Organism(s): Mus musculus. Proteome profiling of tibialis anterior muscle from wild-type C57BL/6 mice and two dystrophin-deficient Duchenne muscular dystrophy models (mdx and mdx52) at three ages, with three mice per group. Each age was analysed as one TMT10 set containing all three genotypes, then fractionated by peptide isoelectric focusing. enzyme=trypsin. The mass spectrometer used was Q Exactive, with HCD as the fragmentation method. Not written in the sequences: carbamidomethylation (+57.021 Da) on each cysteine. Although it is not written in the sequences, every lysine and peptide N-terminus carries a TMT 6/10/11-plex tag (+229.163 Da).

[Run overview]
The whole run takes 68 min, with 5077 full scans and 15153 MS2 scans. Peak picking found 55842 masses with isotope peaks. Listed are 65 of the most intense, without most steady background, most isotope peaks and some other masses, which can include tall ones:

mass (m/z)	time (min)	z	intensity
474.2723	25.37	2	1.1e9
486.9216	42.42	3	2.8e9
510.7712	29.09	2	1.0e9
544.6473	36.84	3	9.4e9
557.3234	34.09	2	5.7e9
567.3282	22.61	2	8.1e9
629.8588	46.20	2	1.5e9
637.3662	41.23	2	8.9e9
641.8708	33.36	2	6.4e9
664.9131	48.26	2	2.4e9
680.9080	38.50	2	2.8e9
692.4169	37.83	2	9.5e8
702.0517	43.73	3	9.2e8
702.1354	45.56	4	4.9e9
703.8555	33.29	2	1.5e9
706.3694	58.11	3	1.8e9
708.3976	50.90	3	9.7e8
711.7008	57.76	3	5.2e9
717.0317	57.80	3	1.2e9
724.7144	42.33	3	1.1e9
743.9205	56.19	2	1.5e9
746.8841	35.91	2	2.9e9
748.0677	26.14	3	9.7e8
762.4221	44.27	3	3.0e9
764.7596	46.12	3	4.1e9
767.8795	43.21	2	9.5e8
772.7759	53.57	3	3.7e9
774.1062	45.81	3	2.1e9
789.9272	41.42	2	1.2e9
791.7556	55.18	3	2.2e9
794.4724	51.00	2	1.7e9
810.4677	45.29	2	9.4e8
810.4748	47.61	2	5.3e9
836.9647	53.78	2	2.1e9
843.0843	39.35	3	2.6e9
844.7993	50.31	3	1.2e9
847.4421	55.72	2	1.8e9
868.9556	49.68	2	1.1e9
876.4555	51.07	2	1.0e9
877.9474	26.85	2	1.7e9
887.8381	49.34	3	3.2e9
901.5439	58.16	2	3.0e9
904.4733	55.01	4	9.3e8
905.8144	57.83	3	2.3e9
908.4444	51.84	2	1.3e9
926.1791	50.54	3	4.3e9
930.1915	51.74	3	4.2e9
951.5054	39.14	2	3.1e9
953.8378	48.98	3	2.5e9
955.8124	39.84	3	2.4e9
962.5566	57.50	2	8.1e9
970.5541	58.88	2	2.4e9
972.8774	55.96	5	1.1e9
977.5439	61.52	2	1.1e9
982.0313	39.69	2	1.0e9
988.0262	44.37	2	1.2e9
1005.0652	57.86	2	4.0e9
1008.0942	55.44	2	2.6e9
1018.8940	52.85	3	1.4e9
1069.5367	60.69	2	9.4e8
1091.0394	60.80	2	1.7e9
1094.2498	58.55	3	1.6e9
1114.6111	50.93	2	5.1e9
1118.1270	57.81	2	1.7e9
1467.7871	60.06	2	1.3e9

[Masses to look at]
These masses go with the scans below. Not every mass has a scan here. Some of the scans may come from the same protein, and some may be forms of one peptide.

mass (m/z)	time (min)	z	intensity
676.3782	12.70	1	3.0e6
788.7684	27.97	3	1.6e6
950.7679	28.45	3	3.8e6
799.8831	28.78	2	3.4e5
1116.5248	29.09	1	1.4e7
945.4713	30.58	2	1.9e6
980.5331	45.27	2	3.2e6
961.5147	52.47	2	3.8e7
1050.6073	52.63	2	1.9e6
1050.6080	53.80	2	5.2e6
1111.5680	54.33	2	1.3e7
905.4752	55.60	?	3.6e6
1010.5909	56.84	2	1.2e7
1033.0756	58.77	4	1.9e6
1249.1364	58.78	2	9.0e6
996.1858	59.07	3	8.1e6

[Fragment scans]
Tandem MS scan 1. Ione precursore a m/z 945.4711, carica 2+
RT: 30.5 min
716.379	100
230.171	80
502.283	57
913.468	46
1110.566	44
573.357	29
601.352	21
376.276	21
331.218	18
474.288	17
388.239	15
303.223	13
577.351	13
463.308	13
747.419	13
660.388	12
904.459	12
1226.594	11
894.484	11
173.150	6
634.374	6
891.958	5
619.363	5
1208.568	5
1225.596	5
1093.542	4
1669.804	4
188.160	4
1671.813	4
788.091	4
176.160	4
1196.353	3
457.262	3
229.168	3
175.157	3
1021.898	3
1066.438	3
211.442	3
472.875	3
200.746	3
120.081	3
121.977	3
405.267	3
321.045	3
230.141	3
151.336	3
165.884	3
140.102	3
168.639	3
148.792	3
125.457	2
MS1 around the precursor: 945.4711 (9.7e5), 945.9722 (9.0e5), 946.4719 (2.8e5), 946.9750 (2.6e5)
Annotated peaks:
- immonium F, 120.081
- tag ion, 230.171
- a1, 303.223
- b1, 331.218
- y1, 376.276
- b2, 388.239
- y2, 463.308
- a3, 474.288
- b3, 502.283
- a4, 573.357
- y3, 577.351
- b4, 601.352
- y4-CH4SO, 660.388
- b5, 716.379
- y5-CH4SO, 747.419
- y6-CH4SO, 894.484
- p-CH4SO²⁺, 913.468
- y8-CH4SO, 1110.566
- y9-CH4SO, 1225.596
Plausible peptides:
#1 TGNVN(+0.98)SEFSM(+15.99)NSK	probable
From: Myosin light chain kinase 2, skeletal/cardiac muscle (Mylk2, Q8VCR8)

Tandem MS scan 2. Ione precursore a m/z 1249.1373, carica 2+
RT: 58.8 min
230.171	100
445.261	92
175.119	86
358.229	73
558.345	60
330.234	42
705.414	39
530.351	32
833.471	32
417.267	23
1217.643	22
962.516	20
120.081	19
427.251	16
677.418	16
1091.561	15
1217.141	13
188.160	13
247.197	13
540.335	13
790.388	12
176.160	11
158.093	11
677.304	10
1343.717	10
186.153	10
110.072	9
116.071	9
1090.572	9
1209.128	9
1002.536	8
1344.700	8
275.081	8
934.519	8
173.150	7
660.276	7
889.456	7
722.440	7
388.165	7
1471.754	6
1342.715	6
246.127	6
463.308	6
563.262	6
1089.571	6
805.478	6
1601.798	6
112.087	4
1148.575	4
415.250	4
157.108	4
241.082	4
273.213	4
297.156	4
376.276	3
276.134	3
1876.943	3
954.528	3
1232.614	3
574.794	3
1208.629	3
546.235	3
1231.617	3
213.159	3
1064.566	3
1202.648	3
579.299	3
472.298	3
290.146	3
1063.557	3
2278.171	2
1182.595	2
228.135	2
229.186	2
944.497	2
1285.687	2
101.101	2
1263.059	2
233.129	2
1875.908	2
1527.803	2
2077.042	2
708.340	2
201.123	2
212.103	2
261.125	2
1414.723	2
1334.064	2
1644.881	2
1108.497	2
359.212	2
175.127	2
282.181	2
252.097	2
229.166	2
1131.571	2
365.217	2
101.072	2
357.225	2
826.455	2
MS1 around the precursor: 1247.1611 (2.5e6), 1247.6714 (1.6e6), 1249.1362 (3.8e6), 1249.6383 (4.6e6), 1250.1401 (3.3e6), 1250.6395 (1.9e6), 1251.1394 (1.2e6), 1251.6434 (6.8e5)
Annotated peaks:
- immonium Q, 101.072
- immonium R-NH3, 112.087
- immonium F, 120.081
- y1-H2O, 157.108
- y1-NH3, 158.093
- y1, 175.119
- SL internal, 201.123
- LV internal, 213.159
- LN internal, 228.135
- tag ion, 230.171
- M(+15.99)L internal, 261.125
- NC internal, 275.081
- FQ internal, 276.134
- y2, 290.146
- a1, 330.234
- b1, 358.229
- LNC internal, 388.165
- a2, 417.267
- b2-H2O, 427.251
- b2, 445.261
- a3, 530.351
- b3-H2O, 540.335
- y4-NH3, 546.235
- b3, 558.345
- y4, 563.262
- y5-NH3, 660.276
- y5, 677.304
- a4, 677.418
- b4, 705.414
- y6, 790.388
- a5, 805.478
- b5, 833.471
- y7, 889.456
- a6, 934.519
- b6-H2O, 944.497
- b6, 962.516
- y8, 1002.536
- a7, 1063.557
- a7 iso1, 1064.566
- y9, 1089.571
- b7, 1091.561
- b8, 1148.575
- y10, 1202.648
- p-CH4SO²⁺, 1217.141
- p-CH4SO²⁺ iso1, 1217.643
- b9-CH4SO, 1231.617
- b9-CH4SO iso1, 1232.614
- y11-CH4SO, 1285.687
- y12-CH4SO, 1342.715
- y12-CH4SO iso1, 1343.717
- b10-CH4SO, 1344.700
- y13-CH4SO, 1471.754
- b16-H2O, 2077.042
Plausible peptides:
#1 QSLFQEEGM(+15.99)LSLVLNCIDR	confident
From: Ryanodine receptor 1 (Ryr1, E9PZQ0)

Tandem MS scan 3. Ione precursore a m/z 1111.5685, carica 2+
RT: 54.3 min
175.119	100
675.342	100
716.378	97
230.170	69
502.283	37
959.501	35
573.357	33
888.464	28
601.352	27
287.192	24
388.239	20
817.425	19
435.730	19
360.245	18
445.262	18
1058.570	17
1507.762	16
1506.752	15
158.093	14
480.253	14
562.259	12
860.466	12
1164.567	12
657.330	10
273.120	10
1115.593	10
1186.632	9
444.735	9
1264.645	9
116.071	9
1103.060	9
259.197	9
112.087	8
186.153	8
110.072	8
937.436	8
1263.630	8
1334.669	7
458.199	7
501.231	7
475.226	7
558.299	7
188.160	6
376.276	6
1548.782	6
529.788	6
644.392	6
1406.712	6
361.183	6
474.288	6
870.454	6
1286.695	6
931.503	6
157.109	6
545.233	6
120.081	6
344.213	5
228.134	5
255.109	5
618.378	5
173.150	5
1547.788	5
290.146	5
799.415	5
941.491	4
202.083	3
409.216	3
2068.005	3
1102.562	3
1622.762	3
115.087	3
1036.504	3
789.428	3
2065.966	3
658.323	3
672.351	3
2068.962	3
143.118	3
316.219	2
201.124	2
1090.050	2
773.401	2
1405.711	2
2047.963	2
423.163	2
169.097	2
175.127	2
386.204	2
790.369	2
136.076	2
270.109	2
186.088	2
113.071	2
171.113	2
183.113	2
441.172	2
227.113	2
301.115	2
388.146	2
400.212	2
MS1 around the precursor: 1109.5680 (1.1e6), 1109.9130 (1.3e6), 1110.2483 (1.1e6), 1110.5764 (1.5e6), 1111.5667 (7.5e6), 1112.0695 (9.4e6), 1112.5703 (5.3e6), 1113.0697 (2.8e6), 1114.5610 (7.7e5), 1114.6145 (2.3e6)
Annotated peaks:
- immonium R-NH3, 112.087
- immonium F, 120.081
- AV-CO internal, 143.118
- y1-H2O, 157.109
- y1-NH3, 158.093
- AV internal, 171.113
- y1, 175.119
- IS-H2O internal, 183.113
- NA internal, 186.088
- IS internal, 201.124
- SN internal, 202.083
- AVG internal, 228.134
- tag ion, 230.170
- a1, 259.197
- y2-NH3, 273.120
- b1, 287.192
- y2, 290.146
- NAD internal, 301.115
- a2, 360.245
- y3, 361.183
- ISNA internal, 386.204
- SNAD internal, 388.146
- b2, 388.239
- b3, 445.262
- y4-NH3, 458.199
- a4, 474.288
- y4, 475.226
- b4, 502.283
- y5-NH3, 545.233
- y5, 562.259
- a5, 573.357
- b5, 601.352
- y6-H2O, 657.330
- y6, 675.342
- b6, 716.378
- a7, 789.428
- y7, 790.369
- b7-H2O, 799.415
- b7, 817.425
- a8, 860.466
- b8-H2O, 870.454
- b8, 888.464
- a9, 931.503
- y8, 937.436
- b9-H2O, 941.491
- b9, 959.501
- y9, 1036.504
- b10, 1058.570
- p-H2O²⁺, 1102.562
- p-NH3²⁺, 1103.060
- b11, 1115.593
- y11, 1164.567
- b12, 1186.632
- y12, 1263.630
- y13, 1334.669
- y14, 1405.711
- y15, 1506.752
- y15 iso1, 1507.762
- b15, 1547.788
- b15 iso1, 1548.782
Plausible peptides:
#1 GTGGVDTAAVGAVFDISNADR	confident
From: Creatine kinase M-type (Ckm, P07310)

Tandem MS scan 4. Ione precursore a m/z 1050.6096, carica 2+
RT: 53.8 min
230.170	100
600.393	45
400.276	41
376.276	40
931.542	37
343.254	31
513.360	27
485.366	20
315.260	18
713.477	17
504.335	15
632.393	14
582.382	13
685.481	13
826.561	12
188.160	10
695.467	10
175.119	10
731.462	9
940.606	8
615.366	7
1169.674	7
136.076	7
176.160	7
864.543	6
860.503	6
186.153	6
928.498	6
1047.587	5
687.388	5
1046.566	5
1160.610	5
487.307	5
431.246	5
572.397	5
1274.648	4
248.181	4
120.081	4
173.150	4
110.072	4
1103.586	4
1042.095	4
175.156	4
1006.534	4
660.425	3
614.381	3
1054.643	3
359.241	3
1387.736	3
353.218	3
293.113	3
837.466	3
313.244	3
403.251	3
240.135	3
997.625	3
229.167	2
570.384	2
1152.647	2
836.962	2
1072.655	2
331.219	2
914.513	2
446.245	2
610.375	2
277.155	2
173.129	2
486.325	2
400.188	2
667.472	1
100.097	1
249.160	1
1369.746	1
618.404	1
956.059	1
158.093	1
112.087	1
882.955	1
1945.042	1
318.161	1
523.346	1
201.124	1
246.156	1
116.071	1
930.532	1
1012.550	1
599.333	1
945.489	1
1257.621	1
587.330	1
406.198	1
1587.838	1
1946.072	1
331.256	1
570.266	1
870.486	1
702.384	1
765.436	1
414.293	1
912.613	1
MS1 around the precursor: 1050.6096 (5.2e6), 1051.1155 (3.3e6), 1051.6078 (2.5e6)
Annotated peaks:
- IS-CO internal, 173.129
- IS internal, 201.124
- tag ion, 230.170
- a1, 315.260
- b1, 343.254
- y1, 376.276
- b2, 400.276
- a3, 485.366
- y2-H2O, 486.325
- y2-NH3, 487.307
- y2, 504.335
- b3, 513.360
- a4, 572.397
- b4-H2O, 582.382
- b4, 600.393
- y3-H2O, 614.381
- y3-NH3, 615.366
- y3, 632.393
- a5, 685.481
- b5-H2O, 695.467
- b5, 713.477
- y4, 731.462
- b6, 826.561
- y5, 860.503
- y15-H2O²⁺, 870.486
- a7, 912.613
- y6-NH3, 914.513
- y6, 931.542
- b7, 940.606
- b8, 997.625
- p-NH3²⁺, 1042.095
- y7, 1046.566
- b9, 1054.643
- y8, 1103.586
- b10-NH3, 1152.647
- y9, 1160.610
- b10, 1169.674
- y10-NH3, 1257.621
- y10, 1274.648
- b12, 1369.746
- y11, 1387.736
Plausible peptides:
#1 LGISILNGGN(+0.98)AEVQQK	confident
From: Ryanodine receptor 1 (Ryr1, E9PZQ0)

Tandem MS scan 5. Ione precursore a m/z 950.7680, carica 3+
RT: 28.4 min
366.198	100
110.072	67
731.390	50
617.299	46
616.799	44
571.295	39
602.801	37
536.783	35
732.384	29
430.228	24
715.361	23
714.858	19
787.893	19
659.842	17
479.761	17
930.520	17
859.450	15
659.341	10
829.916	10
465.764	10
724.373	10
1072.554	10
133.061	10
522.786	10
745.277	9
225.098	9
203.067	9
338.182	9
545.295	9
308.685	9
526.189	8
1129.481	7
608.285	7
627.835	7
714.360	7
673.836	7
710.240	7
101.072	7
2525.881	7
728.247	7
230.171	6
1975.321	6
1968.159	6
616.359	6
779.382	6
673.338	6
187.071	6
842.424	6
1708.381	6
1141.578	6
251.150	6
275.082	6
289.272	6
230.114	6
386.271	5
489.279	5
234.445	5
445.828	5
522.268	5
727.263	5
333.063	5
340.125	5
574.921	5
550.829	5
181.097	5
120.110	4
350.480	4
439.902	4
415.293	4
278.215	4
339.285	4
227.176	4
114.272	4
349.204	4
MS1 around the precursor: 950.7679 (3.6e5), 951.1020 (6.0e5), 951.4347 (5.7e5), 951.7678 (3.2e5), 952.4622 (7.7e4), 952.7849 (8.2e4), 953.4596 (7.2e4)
Annotated peaks:
- immonium Q, 101.072
- immonium H, 110.072
- y1, 133.061
- GE internal, 187.071
- y2-NH3, 203.067
- HS internal, 225.098
- TQ internal, 230.114
- tag ion, 230.171
- IH internal, 251.150
- NC internal, 275.082
- b3²⁺, 308.685
- SIH internal, 338.182
- HSD internal, 340.125
- b4²⁺, 366.198
- b1, 386.271
- b5²⁺, 430.228
- b6²⁺, 479.761
- PSSIH internal, 522.268
- b7²⁺, 536.783
- b8-NH3²⁺, 608.285
- b3, 616.359
- b8²⁺, 616.799
- b8²⁺ iso1, 617.299
- b9²⁺, 673.338
- b9²⁺ iso1, 673.836
- b4-NH3, 714.360
- b10-H2O²⁺, 714.858
- b10-H2O²⁺ iso1, 715.361
- y7-H2O, 727.263
- y7-NH3, 728.247
- b4, 731.390
- y7, 745.277
- b11-NH3²⁺, 779.382
- b11²⁺, 787.893
- b5-NH3, 842.424
- b5, 859.450
- b7, 1072.554
- y11, 1129.481
Plausible peptides:
#1 RTEDQVNCLTQM(+15.99)PSSIHSDGESN	confident
From: Leucine-rich repeat-containing protein 39 (Lrrc39, Q8BGI7)

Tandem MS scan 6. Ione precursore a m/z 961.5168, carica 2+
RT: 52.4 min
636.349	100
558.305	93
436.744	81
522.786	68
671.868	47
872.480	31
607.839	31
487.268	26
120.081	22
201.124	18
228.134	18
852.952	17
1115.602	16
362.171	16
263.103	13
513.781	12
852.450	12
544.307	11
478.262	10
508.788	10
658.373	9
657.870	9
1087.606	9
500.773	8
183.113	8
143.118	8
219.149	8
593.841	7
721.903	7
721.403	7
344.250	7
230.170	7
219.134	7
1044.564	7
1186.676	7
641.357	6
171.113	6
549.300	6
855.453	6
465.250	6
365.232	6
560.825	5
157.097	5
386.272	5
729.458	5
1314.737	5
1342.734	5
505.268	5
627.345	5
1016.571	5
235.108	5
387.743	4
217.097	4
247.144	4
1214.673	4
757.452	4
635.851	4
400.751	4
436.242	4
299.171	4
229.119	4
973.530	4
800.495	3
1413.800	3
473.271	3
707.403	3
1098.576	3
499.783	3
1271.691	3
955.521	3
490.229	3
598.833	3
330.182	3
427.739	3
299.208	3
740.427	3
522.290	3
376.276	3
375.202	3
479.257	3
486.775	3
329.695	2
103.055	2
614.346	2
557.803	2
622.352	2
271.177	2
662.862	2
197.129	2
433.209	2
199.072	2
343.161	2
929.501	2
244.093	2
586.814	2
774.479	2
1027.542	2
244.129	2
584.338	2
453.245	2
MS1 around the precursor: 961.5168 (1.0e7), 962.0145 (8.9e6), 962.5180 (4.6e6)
Annotated peaks:
- immonium F, 120.081
- AV-CO internal, 143.118
- GV internal, 157.097
- AV internal, 171.113
- y2-H2O, 201.124
- y2, 219.134
- VF-CO internal, 219.149
- AVG internal, 228.134
- DI internal, 229.119
- tag ion, 230.170
- FD-CO internal, 235.108
- TAA internal, 244.129
- VF internal, 247.144
- FD internal, 263.103
- AAVG internal, 299.171
- VFD internal, 362.171
- GAVF internal, 375.202
- b1, 386.272
- AVFD internal, 433.209
- b9-H2O²⁺, 513.781
- b9²⁺, 522.786
- b10-H2O²⁺, 549.300
- b10²⁺, 558.305
- b4-NH3, 584.338
- b11-H2O²⁺, 598.833
- b11²⁺, 607.839
- b12-H2O²⁺, 627.345
- b12²⁺, 636.349
- b5-NH3, 641.357
- b13-H2O²⁺, 662.862
- b13²⁺, 671.868
- b14²⁺, 721.403
- b14²⁺ iso1, 721.903
- a6, 729.458
- b6-NH3, 740.427
- b6, 757.452
- b16²⁺, 852.450
- b16²⁺ iso1, 852.952
- b7-NH3, 855.453
- b7, 872.480
- b8-H2O, 955.521
- b8, 973.530
- a9, 1016.571
- b9-NH3, 1027.542
- b9, 1044.564
- a10, 1087.606
- b10-NH3, 1098.576
- b10, 1115.602
- a11, 1186.676
- b11, 1214.673
- b12, 1271.691
- a13, 1314.737
- b13, 1342.734
Plausible peptides:
#1 RGTGGVDTAAVGAVFDIS	confident
From: Creatine kinase M-type (Ckm, P07310)

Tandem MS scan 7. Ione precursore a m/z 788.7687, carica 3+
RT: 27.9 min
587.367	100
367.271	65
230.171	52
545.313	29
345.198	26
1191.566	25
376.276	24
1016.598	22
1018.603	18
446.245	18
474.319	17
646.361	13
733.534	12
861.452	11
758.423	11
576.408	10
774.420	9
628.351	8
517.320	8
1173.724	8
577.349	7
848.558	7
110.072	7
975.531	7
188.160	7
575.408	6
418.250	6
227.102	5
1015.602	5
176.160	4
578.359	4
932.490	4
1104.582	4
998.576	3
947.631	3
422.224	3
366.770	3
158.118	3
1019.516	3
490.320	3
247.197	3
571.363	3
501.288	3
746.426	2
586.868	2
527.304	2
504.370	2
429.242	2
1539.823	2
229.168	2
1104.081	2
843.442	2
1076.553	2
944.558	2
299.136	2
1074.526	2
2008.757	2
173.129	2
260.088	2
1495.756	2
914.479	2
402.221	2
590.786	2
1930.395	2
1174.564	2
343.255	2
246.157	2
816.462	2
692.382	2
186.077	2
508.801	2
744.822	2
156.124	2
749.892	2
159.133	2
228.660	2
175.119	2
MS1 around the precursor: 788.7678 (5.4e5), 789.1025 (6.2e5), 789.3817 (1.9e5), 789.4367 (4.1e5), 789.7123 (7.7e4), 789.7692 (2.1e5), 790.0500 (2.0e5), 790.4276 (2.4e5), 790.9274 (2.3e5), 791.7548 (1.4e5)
Annotated peaks:
- PE internal, 227.102
- tag ion, 230.171
- SGD internal, 260.088
- b1, 345.198
- y2²⁺, 367.271
- y1, 376.276
- a2, 418.250
- b2, 446.245
- y4²⁺, 474.319
- a3, 517.320
- b3-H2O, 527.304
- b3, 545.313
- y6-H2O²⁺, 578.359
- y6²⁺, 587.367
- b4-H2O, 628.351
- b4, 646.361
- y2, 733.534
- a5, 746.426
- b5, 774.420
- b6-H2O, 843.442
- y3, 848.558
- b6, 861.452
- b7-H2O, 914.479
- b7, 932.490
- y4, 947.631
- b8, 1019.516
- y6, 1173.724
- b10, 1191.566
Plausible peptides:
#1 N(+0.98)TVTQSASGDPEVDKK	confident
From: Eukaryotic translation initiation factor 2A (Eif2a, Q8BJW6)

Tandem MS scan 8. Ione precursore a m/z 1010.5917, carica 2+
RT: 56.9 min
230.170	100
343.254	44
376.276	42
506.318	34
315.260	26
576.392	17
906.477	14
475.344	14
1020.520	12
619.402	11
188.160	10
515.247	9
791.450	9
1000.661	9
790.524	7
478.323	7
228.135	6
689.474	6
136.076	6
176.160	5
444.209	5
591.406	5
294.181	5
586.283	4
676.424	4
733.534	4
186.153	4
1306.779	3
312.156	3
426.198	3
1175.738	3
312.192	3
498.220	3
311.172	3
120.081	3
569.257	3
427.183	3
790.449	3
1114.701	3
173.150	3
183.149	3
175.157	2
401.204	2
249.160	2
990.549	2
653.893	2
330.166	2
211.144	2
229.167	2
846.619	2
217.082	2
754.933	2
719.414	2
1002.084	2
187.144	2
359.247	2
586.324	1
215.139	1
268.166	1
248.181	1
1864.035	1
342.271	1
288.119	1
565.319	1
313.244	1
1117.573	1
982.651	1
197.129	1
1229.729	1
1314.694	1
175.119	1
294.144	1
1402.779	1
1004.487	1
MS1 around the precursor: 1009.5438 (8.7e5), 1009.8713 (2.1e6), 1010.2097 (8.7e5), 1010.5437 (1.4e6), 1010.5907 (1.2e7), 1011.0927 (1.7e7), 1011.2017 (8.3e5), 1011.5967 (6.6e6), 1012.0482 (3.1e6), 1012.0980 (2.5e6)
Annotated peaks:
- immonium Y, 136.076
- PL-CO internal, 183.149
- LT-CO internal, 187.144
- LT-H2O internal, 197.129
- PL internal, 211.144
- LT internal, 215.139
- tag ion, 230.170
- PLT-H2O internal, 294.181
- PLT internal, 312.192
- a1, 315.260
- b1, 343.254
- y1-NH3, 359.247
- y1, 376.276
- y2, 475.344
- a2, 478.323
- b2, 506.318
- y3, 576.392
- a3, 591.406
- b3, 619.402
- b4, 676.424
- y4, 689.474
- y5, 790.524
- b5, 791.450
- b6, 906.477
- y7-H2O, 982.651
- y7, 1000.661
- p-NH3²⁺, 1002.084
- b7, 1020.520
- y8, 1114.701
- b8, 1117.573
- y9, 1229.729
Plausible peptides:
#1 IYIGDDNPLTLTVK	confident
From: Integrin alpha-V (Itgav, P43406)

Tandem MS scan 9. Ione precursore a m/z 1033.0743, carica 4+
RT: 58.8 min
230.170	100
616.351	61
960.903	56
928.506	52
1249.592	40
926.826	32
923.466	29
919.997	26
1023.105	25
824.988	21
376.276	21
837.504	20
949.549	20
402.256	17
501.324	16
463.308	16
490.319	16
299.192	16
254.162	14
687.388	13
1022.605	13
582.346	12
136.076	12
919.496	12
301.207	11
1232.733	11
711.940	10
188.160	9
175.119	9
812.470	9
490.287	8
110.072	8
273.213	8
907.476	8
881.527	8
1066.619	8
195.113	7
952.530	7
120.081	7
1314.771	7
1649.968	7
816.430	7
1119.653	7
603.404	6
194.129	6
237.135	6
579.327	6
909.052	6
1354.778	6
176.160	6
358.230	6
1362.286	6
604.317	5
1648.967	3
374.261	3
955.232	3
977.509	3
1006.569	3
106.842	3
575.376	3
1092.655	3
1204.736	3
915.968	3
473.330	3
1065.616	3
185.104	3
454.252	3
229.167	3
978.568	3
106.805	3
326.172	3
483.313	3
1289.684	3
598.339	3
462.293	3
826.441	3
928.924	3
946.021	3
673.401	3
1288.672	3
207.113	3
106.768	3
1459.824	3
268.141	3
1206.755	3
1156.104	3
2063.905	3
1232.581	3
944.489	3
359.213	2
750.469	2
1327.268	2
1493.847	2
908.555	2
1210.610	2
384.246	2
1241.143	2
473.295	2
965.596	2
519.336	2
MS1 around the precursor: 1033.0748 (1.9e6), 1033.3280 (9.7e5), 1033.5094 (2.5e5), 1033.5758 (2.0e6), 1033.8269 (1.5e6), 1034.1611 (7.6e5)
Annotated peaks:
- immonium F, 120.081
- tag ion, 230.170
- a1, 273.213
- b1, 301.207
- PVE internal, 326.172
- a2, 374.261
- y1, 376.276
- b2-H2O, 384.246
- b2, 402.256
- y2-NH3, 473.295
- a3, 473.330
- b3-H2O, 483.313
- y2, 490.319
- b3, 501.324
- PRPVE internal, 579.327
- b4-H2O, 598.339
- y3, 603.404
- b4, 616.351
- b5, 687.388
- y8²⁺, 711.940
- y4, 750.469
- PEKLD internal, 812.470
- b6, 816.430
- y10²⁺, 824.988
- y5, 837.504
- y11²⁺, 881.527
- y6, 952.530
- y21³⁺, 960.903
- y7, 1065.616
- y15-NH3²⁺, 1092.655
- b10, 1249.592
- b22²⁺, 1289.684
- y10, 1648.967
- y10 iso1, 1649.968
Plausible peptides:
#1 ATVDAEGNFDPRPVETLNVIIPEKLDSFINK	confident
From: Ryanodine receptor 1 (Ryr1, E9PZQ0)

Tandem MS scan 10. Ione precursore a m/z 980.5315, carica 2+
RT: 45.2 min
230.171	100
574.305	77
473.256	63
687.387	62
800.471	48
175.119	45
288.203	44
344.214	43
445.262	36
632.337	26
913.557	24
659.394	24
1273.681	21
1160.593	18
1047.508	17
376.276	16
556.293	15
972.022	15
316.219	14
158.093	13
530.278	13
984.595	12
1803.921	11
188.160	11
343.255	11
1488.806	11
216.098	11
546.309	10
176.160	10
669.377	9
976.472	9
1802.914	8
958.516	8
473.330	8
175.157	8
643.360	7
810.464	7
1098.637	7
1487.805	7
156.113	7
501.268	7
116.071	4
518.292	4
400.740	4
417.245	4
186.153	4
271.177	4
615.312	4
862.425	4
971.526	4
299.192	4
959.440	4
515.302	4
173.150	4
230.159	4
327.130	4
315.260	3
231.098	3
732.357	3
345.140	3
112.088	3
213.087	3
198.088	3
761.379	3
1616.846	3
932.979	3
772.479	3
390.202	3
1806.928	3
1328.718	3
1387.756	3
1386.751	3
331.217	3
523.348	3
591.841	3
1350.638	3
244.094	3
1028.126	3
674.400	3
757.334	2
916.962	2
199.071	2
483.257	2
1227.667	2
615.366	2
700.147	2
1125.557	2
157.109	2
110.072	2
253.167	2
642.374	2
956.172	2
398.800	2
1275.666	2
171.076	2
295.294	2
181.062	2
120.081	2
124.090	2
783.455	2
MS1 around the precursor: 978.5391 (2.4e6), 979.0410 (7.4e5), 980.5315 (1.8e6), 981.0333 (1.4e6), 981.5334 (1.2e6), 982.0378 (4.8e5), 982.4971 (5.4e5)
Annotated peaks:
- immonium R-NH3, 112.088
- y1-H2O, 157.109
- y1-NH3, 158.093
- y1, 175.119
- NT-H2O internal, 198.088
- ET-H2O internal, 213.087
- NT internal, 216.098
- tag ion, 230.171
- ET internal, 231.098
- EN internal, 244.094
- y2-NH3, 271.177
- y2, 288.203
- a1, 316.219
- NTE-H2O internal, 327.130
- b1, 344.214
- NTE internal, 345.140
- y3, 417.245
- a2, 445.262
- b2, 473.256
- y4-NH3, 501.268
- y4, 518.292
- a3, 546.309
- b3-H2O, 556.293
- b3, 574.305
- y5-NH3, 615.312
- y5, 632.337
- a4, 659.394
- b4-H2O, 669.377
- b4, 687.387
- y6, 761.379
- a5, 772.479
- b5, 800.471
- y7, 862.425
- b6, 913.557
- y8-NH3, 959.440
- p-H2O²⁺, 971.526
- p-NH3²⁺, 972.022
- y8, 976.472
- b7, 984.595
- y9, 1047.508
- b8, 1098.637
- y10, 1160.593
- y11, 1273.681
- b10, 1328.718
- y12, 1386.751
- y12 iso1, 1387.756
- y13, 1487.805
- y13 iso1, 1488.806
- y14, 1616.846
Plausible peptides:
#1 NETIILANTENTELR	confident
From: Twinfilin-1 (Twf1, Q91YR1)

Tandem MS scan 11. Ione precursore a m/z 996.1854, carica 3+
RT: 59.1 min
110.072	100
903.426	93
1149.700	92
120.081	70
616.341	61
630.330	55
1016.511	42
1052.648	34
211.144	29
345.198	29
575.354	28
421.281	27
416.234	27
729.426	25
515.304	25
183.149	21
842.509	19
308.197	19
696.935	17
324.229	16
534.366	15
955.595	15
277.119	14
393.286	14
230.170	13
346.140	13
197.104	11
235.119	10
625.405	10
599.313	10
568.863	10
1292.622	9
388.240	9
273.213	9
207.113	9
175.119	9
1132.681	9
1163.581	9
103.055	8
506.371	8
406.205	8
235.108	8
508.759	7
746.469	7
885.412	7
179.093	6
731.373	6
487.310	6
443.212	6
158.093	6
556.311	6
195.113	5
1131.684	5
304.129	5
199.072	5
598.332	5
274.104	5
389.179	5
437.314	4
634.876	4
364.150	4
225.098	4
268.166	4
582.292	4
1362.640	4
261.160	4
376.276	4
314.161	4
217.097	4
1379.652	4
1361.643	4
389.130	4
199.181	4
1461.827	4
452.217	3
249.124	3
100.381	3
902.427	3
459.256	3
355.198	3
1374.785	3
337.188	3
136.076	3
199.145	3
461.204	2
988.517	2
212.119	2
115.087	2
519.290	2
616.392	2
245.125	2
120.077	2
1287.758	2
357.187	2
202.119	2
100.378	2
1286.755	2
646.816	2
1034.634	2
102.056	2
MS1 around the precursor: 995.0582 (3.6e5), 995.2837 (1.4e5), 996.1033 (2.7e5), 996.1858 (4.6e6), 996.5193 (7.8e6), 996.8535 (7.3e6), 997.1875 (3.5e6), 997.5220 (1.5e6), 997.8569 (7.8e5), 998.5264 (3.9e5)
Annotated peaks:
- immonium E, 102.056
- immonium H, 110.072
- immonium F, 120.081
- y1-NH3, 158.093
- y1, 175.119
- PL-CO internal, 183.149
- PP internal, 195.113
- SH-CO internal, 197.104
- SF-CO internal, 207.113
- PL internal, 211.144
- SF-H2O internal, 217.097
- SH internal, 225.098
- tag ion, 230.170
- SF internal, 235.108
- HP internal, 235.119
- y2-NH3, 245.125
- FE-CO internal, 249.124
- IF internal, 261.160
- PLG internal, 268.166
- DTG internal, 274.104
- FE internal, 277.119
- PPL internal, 308.197
- PLI internal, 324.229
- b1, 345.198
- FES-H2O internal, 346.140
- PLGS internal, 355.198
- FES internal, 364.150
- a2, 388.240
- DTGD internal, 389.130
- y4-NH3, 389.179
- y4, 406.205
- b2, 416.234
- PPLI internal, 421.281
- PLIL internal, 437.314
- a3, 487.310
- b3, 515.304
- y5, 519.290
- PPLIL internal, 534.366
- y11²⁺, 575.354
- y6-H2O, 598.332
- y6-NH3, 599.313
- y6, 616.341
- b4, 630.330
- y12-H2O²⁺, 634.876
- y7, 729.426
- b5, 731.373
- y8, 842.509
- b7-H2O, 885.412
- b7, 903.426
- y9, 955.595
- a8, 988.517
- b8, 1016.511
- y10-H2O, 1034.634
- y10, 1052.648
- y11-H2O, 1131.684
- y11-NH3, 1132.681
- y11, 1149.700
- b9, 1163.581
- y12, 1286.755
- y12 iso1, 1287.758
- b10, 1292.622
- b11-H2O, 1361.643
- b11-H2O iso1, 1362.640
- b11, 1379.652
Plausible peptides:
#1 DAVDTGDIFESFSSHPPLILPLGSSR	confident
From: Ras-interacting protein 1 (Rasip1, Q3U0S6)

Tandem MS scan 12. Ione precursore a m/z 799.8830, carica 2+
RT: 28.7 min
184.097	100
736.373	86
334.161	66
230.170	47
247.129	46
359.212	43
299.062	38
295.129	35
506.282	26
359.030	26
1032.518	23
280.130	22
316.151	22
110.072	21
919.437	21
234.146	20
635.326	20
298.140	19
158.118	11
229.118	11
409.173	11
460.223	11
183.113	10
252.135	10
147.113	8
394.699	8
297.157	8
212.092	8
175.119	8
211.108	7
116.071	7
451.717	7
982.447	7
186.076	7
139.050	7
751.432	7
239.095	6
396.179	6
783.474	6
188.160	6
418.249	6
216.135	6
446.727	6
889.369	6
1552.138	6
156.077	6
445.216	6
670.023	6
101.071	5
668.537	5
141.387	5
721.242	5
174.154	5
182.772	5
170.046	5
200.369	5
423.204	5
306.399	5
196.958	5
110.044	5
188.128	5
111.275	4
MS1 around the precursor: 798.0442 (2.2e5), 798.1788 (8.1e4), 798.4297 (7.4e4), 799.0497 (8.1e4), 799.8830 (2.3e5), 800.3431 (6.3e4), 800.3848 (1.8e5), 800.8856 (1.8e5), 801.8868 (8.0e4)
Annotated peaks: -
Plausible peptides: unidentified

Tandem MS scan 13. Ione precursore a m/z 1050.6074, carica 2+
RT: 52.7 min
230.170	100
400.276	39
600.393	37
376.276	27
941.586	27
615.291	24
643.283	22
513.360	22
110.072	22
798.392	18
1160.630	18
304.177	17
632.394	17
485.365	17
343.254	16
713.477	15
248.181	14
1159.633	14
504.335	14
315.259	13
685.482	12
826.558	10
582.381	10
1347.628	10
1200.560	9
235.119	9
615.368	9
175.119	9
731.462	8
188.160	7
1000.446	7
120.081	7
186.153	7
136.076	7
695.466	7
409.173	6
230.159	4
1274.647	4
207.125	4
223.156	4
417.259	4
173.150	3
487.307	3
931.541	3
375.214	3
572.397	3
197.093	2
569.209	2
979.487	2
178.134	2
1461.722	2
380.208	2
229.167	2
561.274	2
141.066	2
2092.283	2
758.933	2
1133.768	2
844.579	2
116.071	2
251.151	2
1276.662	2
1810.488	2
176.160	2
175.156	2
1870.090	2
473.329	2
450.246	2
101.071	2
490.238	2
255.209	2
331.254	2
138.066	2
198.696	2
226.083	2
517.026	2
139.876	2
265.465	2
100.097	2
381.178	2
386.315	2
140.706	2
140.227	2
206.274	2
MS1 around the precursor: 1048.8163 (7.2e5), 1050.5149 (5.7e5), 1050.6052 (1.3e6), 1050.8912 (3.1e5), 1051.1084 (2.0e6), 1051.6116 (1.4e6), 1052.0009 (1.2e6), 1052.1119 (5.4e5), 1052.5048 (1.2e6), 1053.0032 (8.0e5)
Same precursor as scan 4. A modification may sit on another residue here, which would move the fragments between the two sites. Shared peaks include scan 4's b5, b6, y1, y2, y3, y4, y6 and y10.
Annotated peaks:
- immonium Q, 101.071
- tag ion, 230.170
- a1, 315.259
- b1, 343.254
- y1, 376.276
- b2, 400.276
- a3, 485.365
- y2-NH3, 487.307
- y2, 504.335
- b3, 513.360
- a4, 572.397
- b4-H2O, 582.381
- b4, 600.393
- y3-NH3, 615.368
- y3, 632.394
- a5, 685.482
- b5-H2O, 695.466
- b5, 713.477
- y4, 731.462
- b6, 826.558
- y6, 931.541
- b7, 941.586
- y9, 1159.633
- y9 iso1, 1160.630
- y10, 1274.647
Plausible peptides:
#1 LGISILN(+0.98)GGNAEVQQK	probable
From: Ryanodine receptor 1 (Ryr1, E9PZQ0)

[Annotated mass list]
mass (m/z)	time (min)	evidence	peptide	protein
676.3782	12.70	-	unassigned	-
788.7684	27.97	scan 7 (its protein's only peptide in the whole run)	N(+0.98)TVTQSASGDPEVDKK	Eif2a (rests on one peptide)
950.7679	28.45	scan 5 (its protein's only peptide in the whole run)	RTEDQVNCLTQM(+15.99)PSSIHSDGESN	Lrrc39 (rests on one peptide)
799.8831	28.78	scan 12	unassigned	-
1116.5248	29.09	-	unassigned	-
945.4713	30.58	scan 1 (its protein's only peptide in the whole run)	TGNVN(+0.98)SEFSM(+15.99)NSK	Mylk2 (rests on one peptide)
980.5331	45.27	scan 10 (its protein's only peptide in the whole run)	NETIILANTENTELR	Twf1 (rests on one peptide)
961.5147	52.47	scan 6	RGTGGVDTAAVGAVFDIS	Ckm
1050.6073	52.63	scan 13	LGISILN(+0.98)GGNAEVQQK	Ryr1
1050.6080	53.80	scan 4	LGISILNGGN(+0.98)AEVQQK	Ryr1
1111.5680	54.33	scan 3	GTGGVDTAAVGAVFDISNADR	Ckm
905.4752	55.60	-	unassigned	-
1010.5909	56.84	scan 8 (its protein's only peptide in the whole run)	IYIGDDNPLTLTVK	Itgav (rests on one peptide)
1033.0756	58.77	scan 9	ATVDAEGNFDPRPVETLNVIIPEKLDSFINK	Ryr1
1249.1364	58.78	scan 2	QSLFQEEGM(+15.99)LSLVLNCIDR	Ryr1
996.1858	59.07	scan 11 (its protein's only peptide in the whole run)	DAVDTGDIFESFSSHPPLILPLGSSR	Rasip1 (rests on one peptide)

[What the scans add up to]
- Scans 2, 4, 9 and 13: 3 peptides of Ryanodine receptor 1 (Ryr1, E9PZQ0). These scans cover residues 476-494, 2728-2758 and 3803-3818 of its 5035 residues.
- Scans 3 and 6: 2 peptides of Creatine kinase M-type (Ckm, P07310). These scans cover residues 320-341 of its 381 residues.